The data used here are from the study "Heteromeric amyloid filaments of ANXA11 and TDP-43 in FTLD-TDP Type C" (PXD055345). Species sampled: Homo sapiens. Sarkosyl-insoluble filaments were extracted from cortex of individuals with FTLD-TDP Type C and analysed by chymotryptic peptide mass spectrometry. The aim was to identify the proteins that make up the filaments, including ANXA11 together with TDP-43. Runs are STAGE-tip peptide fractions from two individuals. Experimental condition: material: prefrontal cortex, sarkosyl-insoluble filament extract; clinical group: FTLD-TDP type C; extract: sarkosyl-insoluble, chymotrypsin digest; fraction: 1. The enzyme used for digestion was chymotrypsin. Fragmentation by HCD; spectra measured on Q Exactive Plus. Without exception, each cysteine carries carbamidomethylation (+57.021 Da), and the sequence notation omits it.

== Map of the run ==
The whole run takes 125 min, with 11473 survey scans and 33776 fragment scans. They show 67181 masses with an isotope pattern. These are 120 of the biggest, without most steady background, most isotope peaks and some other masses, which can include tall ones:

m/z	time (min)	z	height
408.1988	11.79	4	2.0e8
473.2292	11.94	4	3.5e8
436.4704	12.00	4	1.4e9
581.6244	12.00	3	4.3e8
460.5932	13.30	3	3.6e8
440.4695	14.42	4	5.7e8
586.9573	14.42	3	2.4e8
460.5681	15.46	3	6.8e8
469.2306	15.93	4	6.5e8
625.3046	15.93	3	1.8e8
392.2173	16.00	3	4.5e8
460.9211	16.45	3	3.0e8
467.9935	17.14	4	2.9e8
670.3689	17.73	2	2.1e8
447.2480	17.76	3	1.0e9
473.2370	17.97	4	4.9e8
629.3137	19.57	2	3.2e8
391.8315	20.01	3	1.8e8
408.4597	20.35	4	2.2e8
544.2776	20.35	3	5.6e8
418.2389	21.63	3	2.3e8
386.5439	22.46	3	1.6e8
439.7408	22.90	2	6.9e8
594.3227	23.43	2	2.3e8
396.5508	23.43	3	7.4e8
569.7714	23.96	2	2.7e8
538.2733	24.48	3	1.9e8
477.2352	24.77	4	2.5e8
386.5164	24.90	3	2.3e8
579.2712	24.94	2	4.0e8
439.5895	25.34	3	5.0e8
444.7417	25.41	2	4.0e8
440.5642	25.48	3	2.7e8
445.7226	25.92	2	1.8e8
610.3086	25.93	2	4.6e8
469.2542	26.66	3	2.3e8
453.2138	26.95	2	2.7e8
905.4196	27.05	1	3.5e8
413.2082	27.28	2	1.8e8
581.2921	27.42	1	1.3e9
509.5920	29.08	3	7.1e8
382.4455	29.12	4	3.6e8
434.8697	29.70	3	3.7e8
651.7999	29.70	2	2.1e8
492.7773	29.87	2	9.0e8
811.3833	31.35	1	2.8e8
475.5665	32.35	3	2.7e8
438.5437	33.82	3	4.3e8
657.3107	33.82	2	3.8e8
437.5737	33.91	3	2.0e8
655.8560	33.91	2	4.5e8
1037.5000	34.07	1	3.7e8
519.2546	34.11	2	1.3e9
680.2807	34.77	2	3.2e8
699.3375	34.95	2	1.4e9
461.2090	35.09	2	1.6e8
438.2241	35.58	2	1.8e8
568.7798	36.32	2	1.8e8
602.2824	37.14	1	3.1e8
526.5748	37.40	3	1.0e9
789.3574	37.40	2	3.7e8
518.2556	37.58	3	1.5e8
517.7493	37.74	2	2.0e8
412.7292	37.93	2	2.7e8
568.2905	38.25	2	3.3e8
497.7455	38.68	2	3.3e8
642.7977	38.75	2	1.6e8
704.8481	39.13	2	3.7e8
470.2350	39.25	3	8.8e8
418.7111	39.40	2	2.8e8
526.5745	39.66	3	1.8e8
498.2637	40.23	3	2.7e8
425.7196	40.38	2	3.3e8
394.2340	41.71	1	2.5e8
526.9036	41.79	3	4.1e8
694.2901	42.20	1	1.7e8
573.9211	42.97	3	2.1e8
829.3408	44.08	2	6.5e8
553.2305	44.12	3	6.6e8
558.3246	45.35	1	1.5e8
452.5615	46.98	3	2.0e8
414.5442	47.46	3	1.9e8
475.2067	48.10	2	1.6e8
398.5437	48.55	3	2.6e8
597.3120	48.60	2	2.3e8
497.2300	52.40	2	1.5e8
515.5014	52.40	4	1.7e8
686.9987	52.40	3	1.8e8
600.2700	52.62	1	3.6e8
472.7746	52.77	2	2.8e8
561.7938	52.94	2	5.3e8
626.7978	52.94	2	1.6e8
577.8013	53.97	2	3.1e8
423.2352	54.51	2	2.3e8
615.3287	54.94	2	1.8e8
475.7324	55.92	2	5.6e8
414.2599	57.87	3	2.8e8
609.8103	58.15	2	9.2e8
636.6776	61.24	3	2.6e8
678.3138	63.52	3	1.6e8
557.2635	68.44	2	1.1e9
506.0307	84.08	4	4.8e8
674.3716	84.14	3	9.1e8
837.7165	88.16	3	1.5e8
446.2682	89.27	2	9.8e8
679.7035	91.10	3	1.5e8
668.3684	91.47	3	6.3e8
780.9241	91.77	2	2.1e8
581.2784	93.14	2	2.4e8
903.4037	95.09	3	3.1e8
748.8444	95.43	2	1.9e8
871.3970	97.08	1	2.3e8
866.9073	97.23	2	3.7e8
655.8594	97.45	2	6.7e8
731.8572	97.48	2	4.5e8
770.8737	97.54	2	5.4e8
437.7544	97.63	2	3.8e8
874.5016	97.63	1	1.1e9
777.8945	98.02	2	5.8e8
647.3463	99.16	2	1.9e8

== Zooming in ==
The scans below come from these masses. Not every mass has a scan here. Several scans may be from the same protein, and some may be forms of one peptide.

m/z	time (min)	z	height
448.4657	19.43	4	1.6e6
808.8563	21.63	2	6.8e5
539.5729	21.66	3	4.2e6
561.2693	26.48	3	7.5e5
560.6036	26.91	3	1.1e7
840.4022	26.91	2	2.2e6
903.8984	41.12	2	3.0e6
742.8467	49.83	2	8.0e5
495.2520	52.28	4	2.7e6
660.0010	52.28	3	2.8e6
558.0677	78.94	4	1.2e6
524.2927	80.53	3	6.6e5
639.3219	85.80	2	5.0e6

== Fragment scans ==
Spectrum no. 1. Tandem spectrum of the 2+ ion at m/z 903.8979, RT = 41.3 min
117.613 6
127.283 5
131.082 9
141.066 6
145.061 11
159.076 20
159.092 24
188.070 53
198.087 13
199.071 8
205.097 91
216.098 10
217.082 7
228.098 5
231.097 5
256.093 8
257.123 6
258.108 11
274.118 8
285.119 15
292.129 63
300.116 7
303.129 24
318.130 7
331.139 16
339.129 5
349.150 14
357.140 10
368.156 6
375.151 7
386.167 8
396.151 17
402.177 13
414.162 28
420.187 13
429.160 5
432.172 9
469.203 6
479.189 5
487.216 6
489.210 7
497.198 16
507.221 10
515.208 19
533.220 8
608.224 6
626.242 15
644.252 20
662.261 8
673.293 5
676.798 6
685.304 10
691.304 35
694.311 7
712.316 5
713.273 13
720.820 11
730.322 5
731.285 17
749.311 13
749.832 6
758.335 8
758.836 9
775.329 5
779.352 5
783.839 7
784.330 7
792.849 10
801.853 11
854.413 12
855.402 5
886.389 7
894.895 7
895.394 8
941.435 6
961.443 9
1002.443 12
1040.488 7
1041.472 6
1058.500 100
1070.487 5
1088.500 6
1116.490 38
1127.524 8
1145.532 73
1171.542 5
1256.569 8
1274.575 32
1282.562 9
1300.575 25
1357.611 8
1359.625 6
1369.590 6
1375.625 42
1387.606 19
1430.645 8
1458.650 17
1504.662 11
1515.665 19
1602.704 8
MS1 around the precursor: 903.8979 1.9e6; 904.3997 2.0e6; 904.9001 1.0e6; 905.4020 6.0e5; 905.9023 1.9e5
Peak identities: 205.097 (y1 +W), 292.129 (y2 +S), 349.150 (y3 +G), 420.187 (y4 +A), 507.221 (y5 +S), 691.304 (y7 +PS), 961.443 (y9 +RN), 1058.500 (y10 +P), 1145.532 (y11 +S), 1274.575 (y12 +E), 1375.625 (y13 +T), 1504.662 (y14 +E), 159.076 (b2 +GT), 216.098 (b3 +G), 303.129 (b4 +S), 432.172 (b5 +E), 533.220 (b6 +T), 662.261 (b7 +E), 1002.443 (b10 +SPR), 1116.490 (b11 +N), 1300.575 (b13 +PS), 1387.606 (b14 +S), 694.311 (b14^2+), 1458.650 (b15 +A), 1515.665 (b16 +G), 758.335 (b16^2+), 1602.704 (b17 +S), 801.853 (b17^2+), 274.118 (y2-H2O), 331.139 (y3-H2O), 402.177 (y4-H2O), 489.210 (y5-H2O), 673.293 (y7-H2O), 1040.488 (y10-H2O), 1041.472 (y10-NH3), 1127.524 (y11-H2O), 1256.569 (y12-H2O), 1357.611 (y13-H2O), 141.066 (b2-H2O), 198.087 (b3-H2O), 285.119 (b4-H2O), 414.162 (b5-H2O), 515.208 (b6-H2O), 644.252 (b7-H2O), 731.285 (b8-H2O), 1282.562 (b13-H2O), 1369.590 (b14-H2O), 685.304 (b14-H2O^2+), 720.820 (b15-H2O^2+), 792.849 (b17-H2O^2+), 131.082 (a2), 1088.500 (a11), 1430.645 (a15), 894.895 (precursor-H2O^2+), 145.061 (internal GS), 199.071 (internal SE-H2O), 217.082 (internal SE), 231.097 (internal ET), 300.116 (internal SET-H2O), 318.130 (internal SET), 375.151 (internal TGSE), 386.167 (internal NPSS), 487.216 (internal PSSAGS), 159.092 (imm(W)), 758.836 (b16^2+ 13C), 895.394 (precursor-H2O^2+ 13C)
Best candidate: GTGSETESPRNPSSAGSW [99%]
From: Fibrinogen alpha chain (FGA, P02671)

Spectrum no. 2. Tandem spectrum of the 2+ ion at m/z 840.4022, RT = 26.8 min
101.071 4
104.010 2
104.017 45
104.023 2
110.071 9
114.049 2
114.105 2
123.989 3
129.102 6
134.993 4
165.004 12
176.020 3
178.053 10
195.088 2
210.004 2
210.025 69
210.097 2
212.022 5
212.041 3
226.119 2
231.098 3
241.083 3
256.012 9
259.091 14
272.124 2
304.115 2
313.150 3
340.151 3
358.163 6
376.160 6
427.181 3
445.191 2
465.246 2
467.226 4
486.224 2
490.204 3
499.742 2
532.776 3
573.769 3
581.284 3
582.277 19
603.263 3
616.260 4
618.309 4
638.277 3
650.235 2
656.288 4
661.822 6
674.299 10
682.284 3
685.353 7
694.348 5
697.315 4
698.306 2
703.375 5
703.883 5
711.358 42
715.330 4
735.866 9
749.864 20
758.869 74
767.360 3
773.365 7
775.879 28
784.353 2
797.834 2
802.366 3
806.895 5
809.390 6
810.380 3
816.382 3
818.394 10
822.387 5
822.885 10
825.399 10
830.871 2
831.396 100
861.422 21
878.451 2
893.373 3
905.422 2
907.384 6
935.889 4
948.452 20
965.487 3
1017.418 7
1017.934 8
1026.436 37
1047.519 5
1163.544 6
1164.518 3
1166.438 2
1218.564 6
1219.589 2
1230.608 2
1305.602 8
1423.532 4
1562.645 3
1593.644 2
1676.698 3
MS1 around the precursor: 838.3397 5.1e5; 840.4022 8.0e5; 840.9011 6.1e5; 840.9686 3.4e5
Peak identities: 467.226 (y3 +REY), 878.451 (y7), 965.487 (y8 +S), 532.776 (y9^2+ +V), 618.309 (y11^2+ +GN), 661.822 (y12^2+ +S), 711.358 (y13^2+ +V), 775.879 (y14^2+ +E), 259.091 (b2 +EE), 358.163 (b3 +V), 445.191 (b4 +S), 616.260 (b6 +GN), 715.330 (b7 +V), 802.366 (b8 +S), 685.353 (b13^2+), 749.864 (b14^2+ +E), 861.422 (y7-NH3), 948.452 (y8-NH3), 1047.519 (y9-NH3), 581.284 (y10-NH3^2+), 1218.564 (y11-NH3), 1305.602 (y12-NH3), 767.360 (y14-NH3^2+), 241.083 (b2-H2O), 340.151 (b3-H2O), 427.181 (b4-H2O), 697.315 (b7-H2O), 698.306 (b7-NH3), 784.353 (b8-H2O), 231.098 (a2), 831.396 (precursor-H2O^2+)
Best candidate: EEVSGNVSPGTRREY [99%]
From: Fibrinogen alpha chain (FGA, P02671)

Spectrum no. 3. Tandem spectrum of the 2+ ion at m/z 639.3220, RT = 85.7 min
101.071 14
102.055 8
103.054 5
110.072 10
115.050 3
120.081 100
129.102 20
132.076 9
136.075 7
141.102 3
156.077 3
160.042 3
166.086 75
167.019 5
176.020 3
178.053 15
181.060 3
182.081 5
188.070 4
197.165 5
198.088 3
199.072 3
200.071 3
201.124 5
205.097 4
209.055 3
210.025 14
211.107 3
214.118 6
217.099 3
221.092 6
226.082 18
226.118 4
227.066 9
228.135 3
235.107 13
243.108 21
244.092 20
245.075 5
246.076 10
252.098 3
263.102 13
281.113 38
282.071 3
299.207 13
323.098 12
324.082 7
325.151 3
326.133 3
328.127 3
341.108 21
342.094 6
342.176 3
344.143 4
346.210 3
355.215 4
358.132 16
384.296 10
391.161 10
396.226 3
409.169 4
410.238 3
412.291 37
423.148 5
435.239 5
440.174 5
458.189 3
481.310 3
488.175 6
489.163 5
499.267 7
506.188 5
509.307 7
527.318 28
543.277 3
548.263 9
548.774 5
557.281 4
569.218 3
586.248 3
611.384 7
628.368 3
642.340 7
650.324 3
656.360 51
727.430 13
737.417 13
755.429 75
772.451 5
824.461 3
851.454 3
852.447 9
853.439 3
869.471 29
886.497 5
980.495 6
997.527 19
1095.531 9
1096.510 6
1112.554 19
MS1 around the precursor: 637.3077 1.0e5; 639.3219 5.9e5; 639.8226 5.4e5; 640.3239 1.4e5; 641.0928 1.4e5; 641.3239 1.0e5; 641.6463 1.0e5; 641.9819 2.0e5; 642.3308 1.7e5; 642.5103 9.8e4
Peak identities: 166.086 (y1 +F), 281.113 (y2 +D), 409.169 (y3 +Q), 299.207 (b3 +KGL), 412.291 (b4 +I), 527.318 (b5 +D), 656.360 (b6 +E), 755.429 (b7 +V), 869.471 (b8 +N), 435.239 (b8^2+), 997.527 (b9 +Q), 499.267 (b9^2+), 1112.554 (b10 +D), 263.102 (y2-H2O), 391.161 (y3-H2O), 506.188 (y4-NH3), 509.307 (b5-H2O), 737.417 (b7-H2O), 851.454 (b8-H2O), 852.447 (b8-NH3), 980.495 (b9-NH3), 1095.531 (b10-NH3), 548.263 (b10-NH3^2+), 384.296 (a4), 628.368 (a6), 727.430 (a7), 214.118 (internal VN), 227.066 (internal DE-H2O), 243.108 (internal NQ), 244.092 (internal QD), 245.075 (internal DE), 326.133 (internal DEV-H2O), 342.176 (internal VNQ), 344.143 (internal DEV), 358.132 (internal NQD), 458.189 (internal DEVN), 101.071 (imm(Q)), 102.055 (imm(E)), 120.081 (imm(F))
Best candidate: KGLIDEVNQDF [99%]
From: Fibrinogen alpha chain (FGA, P02671)

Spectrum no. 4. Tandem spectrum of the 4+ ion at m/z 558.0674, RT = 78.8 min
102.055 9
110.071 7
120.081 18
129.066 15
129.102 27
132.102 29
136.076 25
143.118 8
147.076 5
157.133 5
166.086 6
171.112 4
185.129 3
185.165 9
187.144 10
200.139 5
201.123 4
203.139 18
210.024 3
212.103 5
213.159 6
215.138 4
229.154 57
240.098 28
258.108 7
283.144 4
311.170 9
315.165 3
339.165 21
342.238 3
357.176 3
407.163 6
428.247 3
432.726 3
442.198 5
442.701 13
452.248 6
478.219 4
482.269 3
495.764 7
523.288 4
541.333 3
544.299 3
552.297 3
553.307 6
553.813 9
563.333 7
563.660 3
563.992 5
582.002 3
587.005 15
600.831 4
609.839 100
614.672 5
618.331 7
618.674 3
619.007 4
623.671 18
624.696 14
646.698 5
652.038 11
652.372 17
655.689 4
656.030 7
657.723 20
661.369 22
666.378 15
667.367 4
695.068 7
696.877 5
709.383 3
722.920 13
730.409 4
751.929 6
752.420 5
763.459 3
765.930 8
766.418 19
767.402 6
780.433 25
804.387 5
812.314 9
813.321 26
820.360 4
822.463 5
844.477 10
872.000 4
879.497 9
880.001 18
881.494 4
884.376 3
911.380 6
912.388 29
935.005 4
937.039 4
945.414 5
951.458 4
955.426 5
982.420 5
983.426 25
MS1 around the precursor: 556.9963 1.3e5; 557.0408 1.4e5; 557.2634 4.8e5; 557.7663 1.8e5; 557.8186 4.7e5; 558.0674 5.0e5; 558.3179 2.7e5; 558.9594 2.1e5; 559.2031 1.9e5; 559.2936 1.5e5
Peak identities: 132.102 (y1 +L), 229.154 (y2 +P), 342.238 (y3 +L), 763.459 (y6 +RQH), 609.839 (y10^2+), 666.378 (y11^2+ +L), 722.920 (y12^2+ +L), 780.433 (y13^2+ +D), 844.477 (y14^2+ +K), 563.333 (y14^3+), 880.001 (y15^2+ +A), 587.005 (y15^3+), 624.696 (y16^3+ +I), 657.723 (y17^3+ +V), 258.108 (b2 +EQ), 357.176 (b3 +V), 667.367 (b17^3+), 600.831 (y10-H2O^2+), 240.098 (b2-H2O), 339.165 (b3-H2O), 452.248 (b4-H2O), 523.288 (b5-H2O), 652.372 (b6-NH3), 766.418 (b7-H2O), 767.402 (b7-NH3), 879.497 (b8-H2O), 935.005 (b16-H2O^2+), 102.055 (a1), 553.307 (precursor-H2O^4+), 157.133 (internal IA-CO), 185.129 (internal IA), 185.165 (internal VI-CO), 200.139 (internal AK), 213.159 (internal VI), 315.165 (internal AKD), 428.247 (internal IAKD), 110.071 (imm(H))
Best candidate: EQVIAKDLLPSRDRQHLPL via the M+1 peak [99%]
From: Fibrinogen alpha chain (FGA, P02671)

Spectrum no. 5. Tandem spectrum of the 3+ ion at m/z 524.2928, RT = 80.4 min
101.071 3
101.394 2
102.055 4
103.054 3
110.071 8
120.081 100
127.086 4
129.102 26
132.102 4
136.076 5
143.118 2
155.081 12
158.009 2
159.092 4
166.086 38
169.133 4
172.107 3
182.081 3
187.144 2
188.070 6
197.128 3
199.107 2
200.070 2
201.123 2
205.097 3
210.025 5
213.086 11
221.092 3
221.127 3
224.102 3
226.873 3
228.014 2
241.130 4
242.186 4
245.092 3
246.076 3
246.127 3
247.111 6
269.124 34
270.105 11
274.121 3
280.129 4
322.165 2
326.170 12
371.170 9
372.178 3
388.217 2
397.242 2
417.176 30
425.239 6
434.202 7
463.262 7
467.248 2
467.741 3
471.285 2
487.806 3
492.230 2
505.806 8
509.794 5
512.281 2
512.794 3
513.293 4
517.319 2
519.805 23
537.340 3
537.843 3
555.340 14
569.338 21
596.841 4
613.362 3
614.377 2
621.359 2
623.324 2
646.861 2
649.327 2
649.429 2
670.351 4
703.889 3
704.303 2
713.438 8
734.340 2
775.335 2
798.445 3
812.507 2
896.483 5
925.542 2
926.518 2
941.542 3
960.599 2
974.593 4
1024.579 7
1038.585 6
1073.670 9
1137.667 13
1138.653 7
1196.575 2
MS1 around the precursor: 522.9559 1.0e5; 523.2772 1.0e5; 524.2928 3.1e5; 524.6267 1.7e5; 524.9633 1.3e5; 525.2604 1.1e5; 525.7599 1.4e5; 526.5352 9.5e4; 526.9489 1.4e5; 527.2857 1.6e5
Peak identities: 166.086 (y1 +F), 280.129 (y2 +N), 434.202 (y4 +PG), 242.186 (b2 +IK), 517.319 (b4 +M[Oxidation]K), 713.438 (b6 +PV), 463.262 (b8^2+ +PD), 519.805 (b9^2+ +L), 1137.667 (b10 +V), 569.338 (b10^2+), 417.176 (y4-NH3), 1073.670 (b10-CH4SO), 127.086 (internal PG-CO), 155.081 (internal PG), 169.133 (internal PV-CO), 197.128 (internal PV), 213.086 (internal PD), 269.124 (internal PGN), 326.170 (internal PDL), 425.239 (internal VPDL), 621.359 (internal PVPDLV), 120.081 (imm(F))
Best candidate: IKM[Oxidation]KPVPDLVPGNF [99%]
From: Fibrinogen alpha chain (FGA, P02671)

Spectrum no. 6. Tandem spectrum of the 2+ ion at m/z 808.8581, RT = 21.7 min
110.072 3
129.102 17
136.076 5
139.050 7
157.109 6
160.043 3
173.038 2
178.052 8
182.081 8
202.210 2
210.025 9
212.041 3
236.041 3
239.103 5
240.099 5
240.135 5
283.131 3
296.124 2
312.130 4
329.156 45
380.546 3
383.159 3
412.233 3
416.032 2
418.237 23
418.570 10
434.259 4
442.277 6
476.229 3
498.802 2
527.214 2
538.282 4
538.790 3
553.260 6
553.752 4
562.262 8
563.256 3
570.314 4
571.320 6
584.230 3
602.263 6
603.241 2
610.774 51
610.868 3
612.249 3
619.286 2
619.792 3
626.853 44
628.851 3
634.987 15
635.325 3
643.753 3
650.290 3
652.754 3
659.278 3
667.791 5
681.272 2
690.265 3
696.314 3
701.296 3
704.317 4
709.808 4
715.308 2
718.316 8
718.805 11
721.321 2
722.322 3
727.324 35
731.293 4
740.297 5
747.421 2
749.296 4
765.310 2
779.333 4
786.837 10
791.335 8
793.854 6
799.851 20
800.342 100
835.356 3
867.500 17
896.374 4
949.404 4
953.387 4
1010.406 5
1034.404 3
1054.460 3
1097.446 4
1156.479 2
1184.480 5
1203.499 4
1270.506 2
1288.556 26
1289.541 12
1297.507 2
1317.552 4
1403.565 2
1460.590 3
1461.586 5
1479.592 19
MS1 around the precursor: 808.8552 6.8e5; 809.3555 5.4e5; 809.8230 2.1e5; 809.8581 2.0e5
Peak identities: 182.081 (y1 +Y), 283.131 (y2 +T), 896.374 (y7), 1054.460 (y9 +SA), 1288.556 (y11 +FS), 1403.565 (y12 +D), 1460.590 (y13 +G), 329.156 (b3 +RGD), 476.229 (b4 +F), 563.256 (b5 +S), 650.290 (b6 +S), 721.321 (b7 +A), 835.356 (b8 +N), 949.404 (b9 +N), 553.260 (b10^2+ +R), 610.774 (b11^2+ +D), 667.791 (b12^2+ +N), 718.316 (b13^2+ +T), 765.310 (y6-NH3), 312.130 (b3-NH3), 1203.499 (b11-NH3), 602.263 (b11-NH3^2+), 1317.552 (b12-NH3), 659.278 (b12-NH3^2+), 709.808 (b13-NH3^2+), 799.851 (precursor-H2O^2+), 800.342 (precursor-NH3^2+), 136.076 (imm(Y)), 1461.586 (y13 13C)
Best candidate: RGDFSSANNRDNTY [99%]
From: Fibrinogen alpha chain (FGA, P02671)

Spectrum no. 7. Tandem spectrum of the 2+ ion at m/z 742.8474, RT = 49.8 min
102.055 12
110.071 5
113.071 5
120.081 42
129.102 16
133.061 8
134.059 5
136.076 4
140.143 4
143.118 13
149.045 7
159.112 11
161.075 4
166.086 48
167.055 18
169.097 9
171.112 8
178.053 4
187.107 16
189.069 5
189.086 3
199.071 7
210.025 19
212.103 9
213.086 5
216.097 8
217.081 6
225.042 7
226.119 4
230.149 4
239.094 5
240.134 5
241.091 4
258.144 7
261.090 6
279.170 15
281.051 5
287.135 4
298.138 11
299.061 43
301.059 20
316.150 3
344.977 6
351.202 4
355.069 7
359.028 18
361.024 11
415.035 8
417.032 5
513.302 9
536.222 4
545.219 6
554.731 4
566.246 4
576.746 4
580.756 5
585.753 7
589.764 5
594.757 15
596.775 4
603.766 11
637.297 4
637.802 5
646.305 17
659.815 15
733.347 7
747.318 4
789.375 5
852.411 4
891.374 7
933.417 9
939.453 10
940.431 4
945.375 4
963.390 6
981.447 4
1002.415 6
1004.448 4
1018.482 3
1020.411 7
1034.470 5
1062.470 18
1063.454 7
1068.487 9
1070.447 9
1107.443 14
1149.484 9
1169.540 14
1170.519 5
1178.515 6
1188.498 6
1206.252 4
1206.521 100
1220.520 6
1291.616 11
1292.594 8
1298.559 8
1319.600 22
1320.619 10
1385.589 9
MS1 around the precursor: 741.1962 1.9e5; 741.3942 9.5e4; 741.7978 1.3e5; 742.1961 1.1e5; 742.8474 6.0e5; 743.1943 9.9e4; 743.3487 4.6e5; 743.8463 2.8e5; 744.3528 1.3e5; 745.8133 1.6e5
Peak identities: 166.086 (y1 +F), 279.170 (y2 +I), 852.411 (y8), 939.453 (y9 +S), 1068.487 (y10 +E), 1169.540 (y11 +T), 187.107 (b2 +VS), 316.150 (b3 +E), 789.375 (b7), 933.417 (b9 +GS), 1062.470 (b10 +E), 1149.484 (b11 +S), 1206.521 (b12 +G), 603.766 (b12^2+), 1319.600 (b13 +I), 169.097 (b2-H2O), 298.138 (b3-H2O), 566.246 (b11-H2O^2+), 1188.498 (b12-H2O), 594.757 (b12-H2O^2+), 159.112 (a2), 1034.470 (a10), 1291.616 (a13), 240.134 (internal SGI-H2O), 258.144 (internal SGI), 102.055 (imm(E)), 120.081 (imm(F))
Best candidate: VSETESRGSESGIF [99%]
From: Fibrinogen alpha chain (FGA, P02671)

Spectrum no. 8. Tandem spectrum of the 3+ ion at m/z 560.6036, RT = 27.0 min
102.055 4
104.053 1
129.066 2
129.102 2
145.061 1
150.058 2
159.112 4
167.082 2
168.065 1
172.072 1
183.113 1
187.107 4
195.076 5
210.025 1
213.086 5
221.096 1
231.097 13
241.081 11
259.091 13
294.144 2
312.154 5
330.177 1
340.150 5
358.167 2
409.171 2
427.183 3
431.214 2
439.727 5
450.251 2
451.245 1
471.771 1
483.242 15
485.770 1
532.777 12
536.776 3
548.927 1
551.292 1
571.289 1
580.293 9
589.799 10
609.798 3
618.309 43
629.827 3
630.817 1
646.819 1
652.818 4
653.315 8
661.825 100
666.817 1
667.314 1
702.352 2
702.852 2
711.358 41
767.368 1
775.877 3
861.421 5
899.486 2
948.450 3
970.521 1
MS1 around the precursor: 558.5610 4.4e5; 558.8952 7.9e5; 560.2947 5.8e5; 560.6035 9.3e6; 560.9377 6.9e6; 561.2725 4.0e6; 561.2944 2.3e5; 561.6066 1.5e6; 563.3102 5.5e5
The same neutral mass as scan 2, in a different charge state and at about the same time. Shared peaks include scan 2's b2, y9^2+, y11^2+, y12^2+, y13^2+ and y14^2+.
Peak identities: 439.727 (y7^2+), 483.242 (y8^2+ +S), 532.777 (y9^2+ +V), 589.799 (y10^2+ +N), 618.309 (y11^2+ +G), 661.825 (y12^2+ +S), 711.358 (y13^2+ +V), 775.877 (y14^2+ +E), 259.091 (b2 +EE), 861.421 (y7-NH3), 431.214 (y7-NH3^2+), 948.450 (y8-NH3), 609.798 (y11-NH3^2+), 652.818 (y12-H2O^2+), 653.315 (y12-NH3^2+), 702.352 (y13-H2O^2+), 702.852 (y13-NH3^2+), 767.368 (y14-NH3^2+), 241.081 (b2-H2O), 340.150 (b3-H2O), 427.183 (b4-H2O), 102.055 (a1), 231.097 (a2), 145.061 (internal SG), 159.112 (internal VS-CO), 172.072 (internal GN), 187.107 (internal VS)
Best candidate: EEVSGNVSPGTRREY [99%]
From: Fibrinogen alpha chain (FGA, P02671)

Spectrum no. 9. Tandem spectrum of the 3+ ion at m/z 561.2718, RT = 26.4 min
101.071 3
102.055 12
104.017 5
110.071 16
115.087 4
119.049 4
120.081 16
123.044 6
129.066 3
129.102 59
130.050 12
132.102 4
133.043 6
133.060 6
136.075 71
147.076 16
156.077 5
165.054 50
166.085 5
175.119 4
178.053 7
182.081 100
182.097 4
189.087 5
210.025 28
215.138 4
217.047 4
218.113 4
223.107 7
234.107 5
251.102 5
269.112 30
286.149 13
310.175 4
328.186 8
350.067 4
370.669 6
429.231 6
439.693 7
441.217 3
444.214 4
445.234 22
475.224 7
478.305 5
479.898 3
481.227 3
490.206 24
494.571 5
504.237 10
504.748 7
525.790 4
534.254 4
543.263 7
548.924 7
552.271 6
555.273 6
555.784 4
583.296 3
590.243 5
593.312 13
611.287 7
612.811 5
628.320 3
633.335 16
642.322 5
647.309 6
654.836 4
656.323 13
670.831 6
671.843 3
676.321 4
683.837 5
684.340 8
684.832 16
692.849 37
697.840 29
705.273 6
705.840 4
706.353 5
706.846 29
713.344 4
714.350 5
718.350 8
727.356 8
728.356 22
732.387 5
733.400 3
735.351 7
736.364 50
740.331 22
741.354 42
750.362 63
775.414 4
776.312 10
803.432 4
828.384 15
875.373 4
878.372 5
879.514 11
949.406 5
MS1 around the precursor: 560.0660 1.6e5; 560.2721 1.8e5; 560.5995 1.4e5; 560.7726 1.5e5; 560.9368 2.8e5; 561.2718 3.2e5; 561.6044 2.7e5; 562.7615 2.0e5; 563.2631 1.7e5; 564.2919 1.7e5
Peak identities: 182.081 (y1 +Y), 269.112 (y2 +S), 828.384 (y8), 286.149 (b2 +ER), 611.287 (b6), 740.331 (b7 +E), 370.669 (b7^2+), 555.784 (b10^2+ +ITR), 612.811 (b12^2+ +GG), 656.323 (b13^2+ +S), 706.846 (b14^2+ +T), 750.362 (b15^2+ +S), 251.102 (y2-H2O), 697.840 (b14-H2O^2+), 741.354 (b15-H2O^2+), 102.055 (a1), 583.296 (a6), 136.075 (imm(Y))
Best candidate: ERPGGNEITRGGSTSY via the M+1 peak [99%]
From: Fibrinogen alpha chain (FGA, P02671)

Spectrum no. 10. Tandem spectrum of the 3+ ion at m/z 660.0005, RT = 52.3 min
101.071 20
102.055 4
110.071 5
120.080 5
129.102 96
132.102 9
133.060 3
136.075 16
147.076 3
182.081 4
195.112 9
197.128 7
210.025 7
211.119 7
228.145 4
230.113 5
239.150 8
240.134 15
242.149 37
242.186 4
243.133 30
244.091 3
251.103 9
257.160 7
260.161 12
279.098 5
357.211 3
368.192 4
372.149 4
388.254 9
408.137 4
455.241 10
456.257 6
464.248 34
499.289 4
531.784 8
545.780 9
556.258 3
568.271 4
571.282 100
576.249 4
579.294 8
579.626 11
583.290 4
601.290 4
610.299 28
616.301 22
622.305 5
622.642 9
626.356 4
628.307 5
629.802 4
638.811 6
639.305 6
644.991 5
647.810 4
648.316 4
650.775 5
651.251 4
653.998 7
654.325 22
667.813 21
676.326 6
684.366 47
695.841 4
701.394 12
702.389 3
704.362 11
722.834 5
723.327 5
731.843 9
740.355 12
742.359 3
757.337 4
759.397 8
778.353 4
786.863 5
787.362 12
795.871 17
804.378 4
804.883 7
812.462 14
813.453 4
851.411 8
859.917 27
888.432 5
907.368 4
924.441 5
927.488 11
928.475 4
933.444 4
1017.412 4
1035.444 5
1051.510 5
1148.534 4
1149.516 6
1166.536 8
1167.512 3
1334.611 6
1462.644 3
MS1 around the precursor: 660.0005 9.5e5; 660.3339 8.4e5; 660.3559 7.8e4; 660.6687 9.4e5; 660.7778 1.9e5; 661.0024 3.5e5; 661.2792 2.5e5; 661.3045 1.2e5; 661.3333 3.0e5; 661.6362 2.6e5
Peak identities: 132.102 (y1 +L), 260.161 (y2 +Q), 388.254 (y3 +K), 759.397 (y6 +DQQ), 888.432 (y7 +E), 1051.510 (y8 +Y), 1166.536 (y9 +D), 647.810 (y10^2+ +K), 704.362 (y11^2+ +L), 228.145 (b2 +AR), 456.257 (b4 +EV), 571.282 (b5 +D), 684.366 (b6 +L), 812.462 (b7 +K), 927.488 (b8 +D), 464.248 (b8^2+), 545.780 (b9^2+ +Y), 610.299 (b10^2+ +E), 1334.611 (b11 +D), 667.813 (b11^2+), 731.843 (b12^2+ +Q), 795.871 (b13^2+ +Q), 859.917 (b14^2+ +K), 242.149 (y2-H2O), 243.133 (y2-NH3), 499.289 (y4-NH3), 1149.516 (y9-NH3), 638.811 (y10-H2O^2+), 639.305 (y10-NH3^2+), 695.841 (y11-NH3^2+), 211.119 (b2-NH3), 455.241 (b8-H2O^2+), 601.290 (b10-H2O^2+), 722.834 (b12-H2O^2+), 723.327 (b12-NH3^2+), 786.863 (b13-H2O^2+), 787.362 (b13-NH3^2+), 851.411 (b14-NH3^2+), 653.998 (precursor-H2O^3+), 654.325 (precursor-NH3^3+), 242.186 (internal LK), 244.091 (internal DQ), 251.103 (internal DY-CO), 257.160 (internal QK), 279.098 (internal DY), 357.211 (internal DLK), 372.149 (internal DQQ), 408.137 (internal DYE), 101.071 (imm(Q)), 102.055 (imm(E)), 136.075 (imm(Y)), 648.316 (y10^2+ 13C)
Best candidate: AREVDLKDYEDQQKQL [99%]
From: Fibrinogen alpha chain (FGA, P02671)

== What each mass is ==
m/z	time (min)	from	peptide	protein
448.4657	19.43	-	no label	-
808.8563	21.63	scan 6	RGDFSSANNRDNTY	FGA
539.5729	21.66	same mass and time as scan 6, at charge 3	RGDFSSANNRDNTY	FGA
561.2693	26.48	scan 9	ERPGGNEITRGGSTSY via the M+1 peak	FGA
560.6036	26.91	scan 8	EEVSGNVSPGTRREY	FGA
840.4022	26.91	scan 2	EEVSGNVSPGTRREY	FGA
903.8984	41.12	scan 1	GTGSETESPRNPSSAGSW	FGA
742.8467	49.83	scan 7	VSETESRGSESGIF	FGA
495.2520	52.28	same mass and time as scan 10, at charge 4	AREVDLKDYEDQQKQL	FGA
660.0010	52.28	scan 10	AREVDLKDYEDQQKQL	FGA
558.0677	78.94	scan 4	EQVIAKDLLPSRDRQHLPL via the M+1 peak	FGA
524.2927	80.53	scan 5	IKM[Oxidation]KPVPDLVPGNF	FGA
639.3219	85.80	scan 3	KGLIDEVNQDF	FGA

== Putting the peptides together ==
- Scans 1, 2, 3, 4, 5, 6, 7, 8, 9 and 10: 9 peptides of Fibrinogen alpha chain (FGA, P02671). These scans cover residues 71-81, 114-127, 189-237, 262-295, 414-428 and 541-554 of its 866 residues.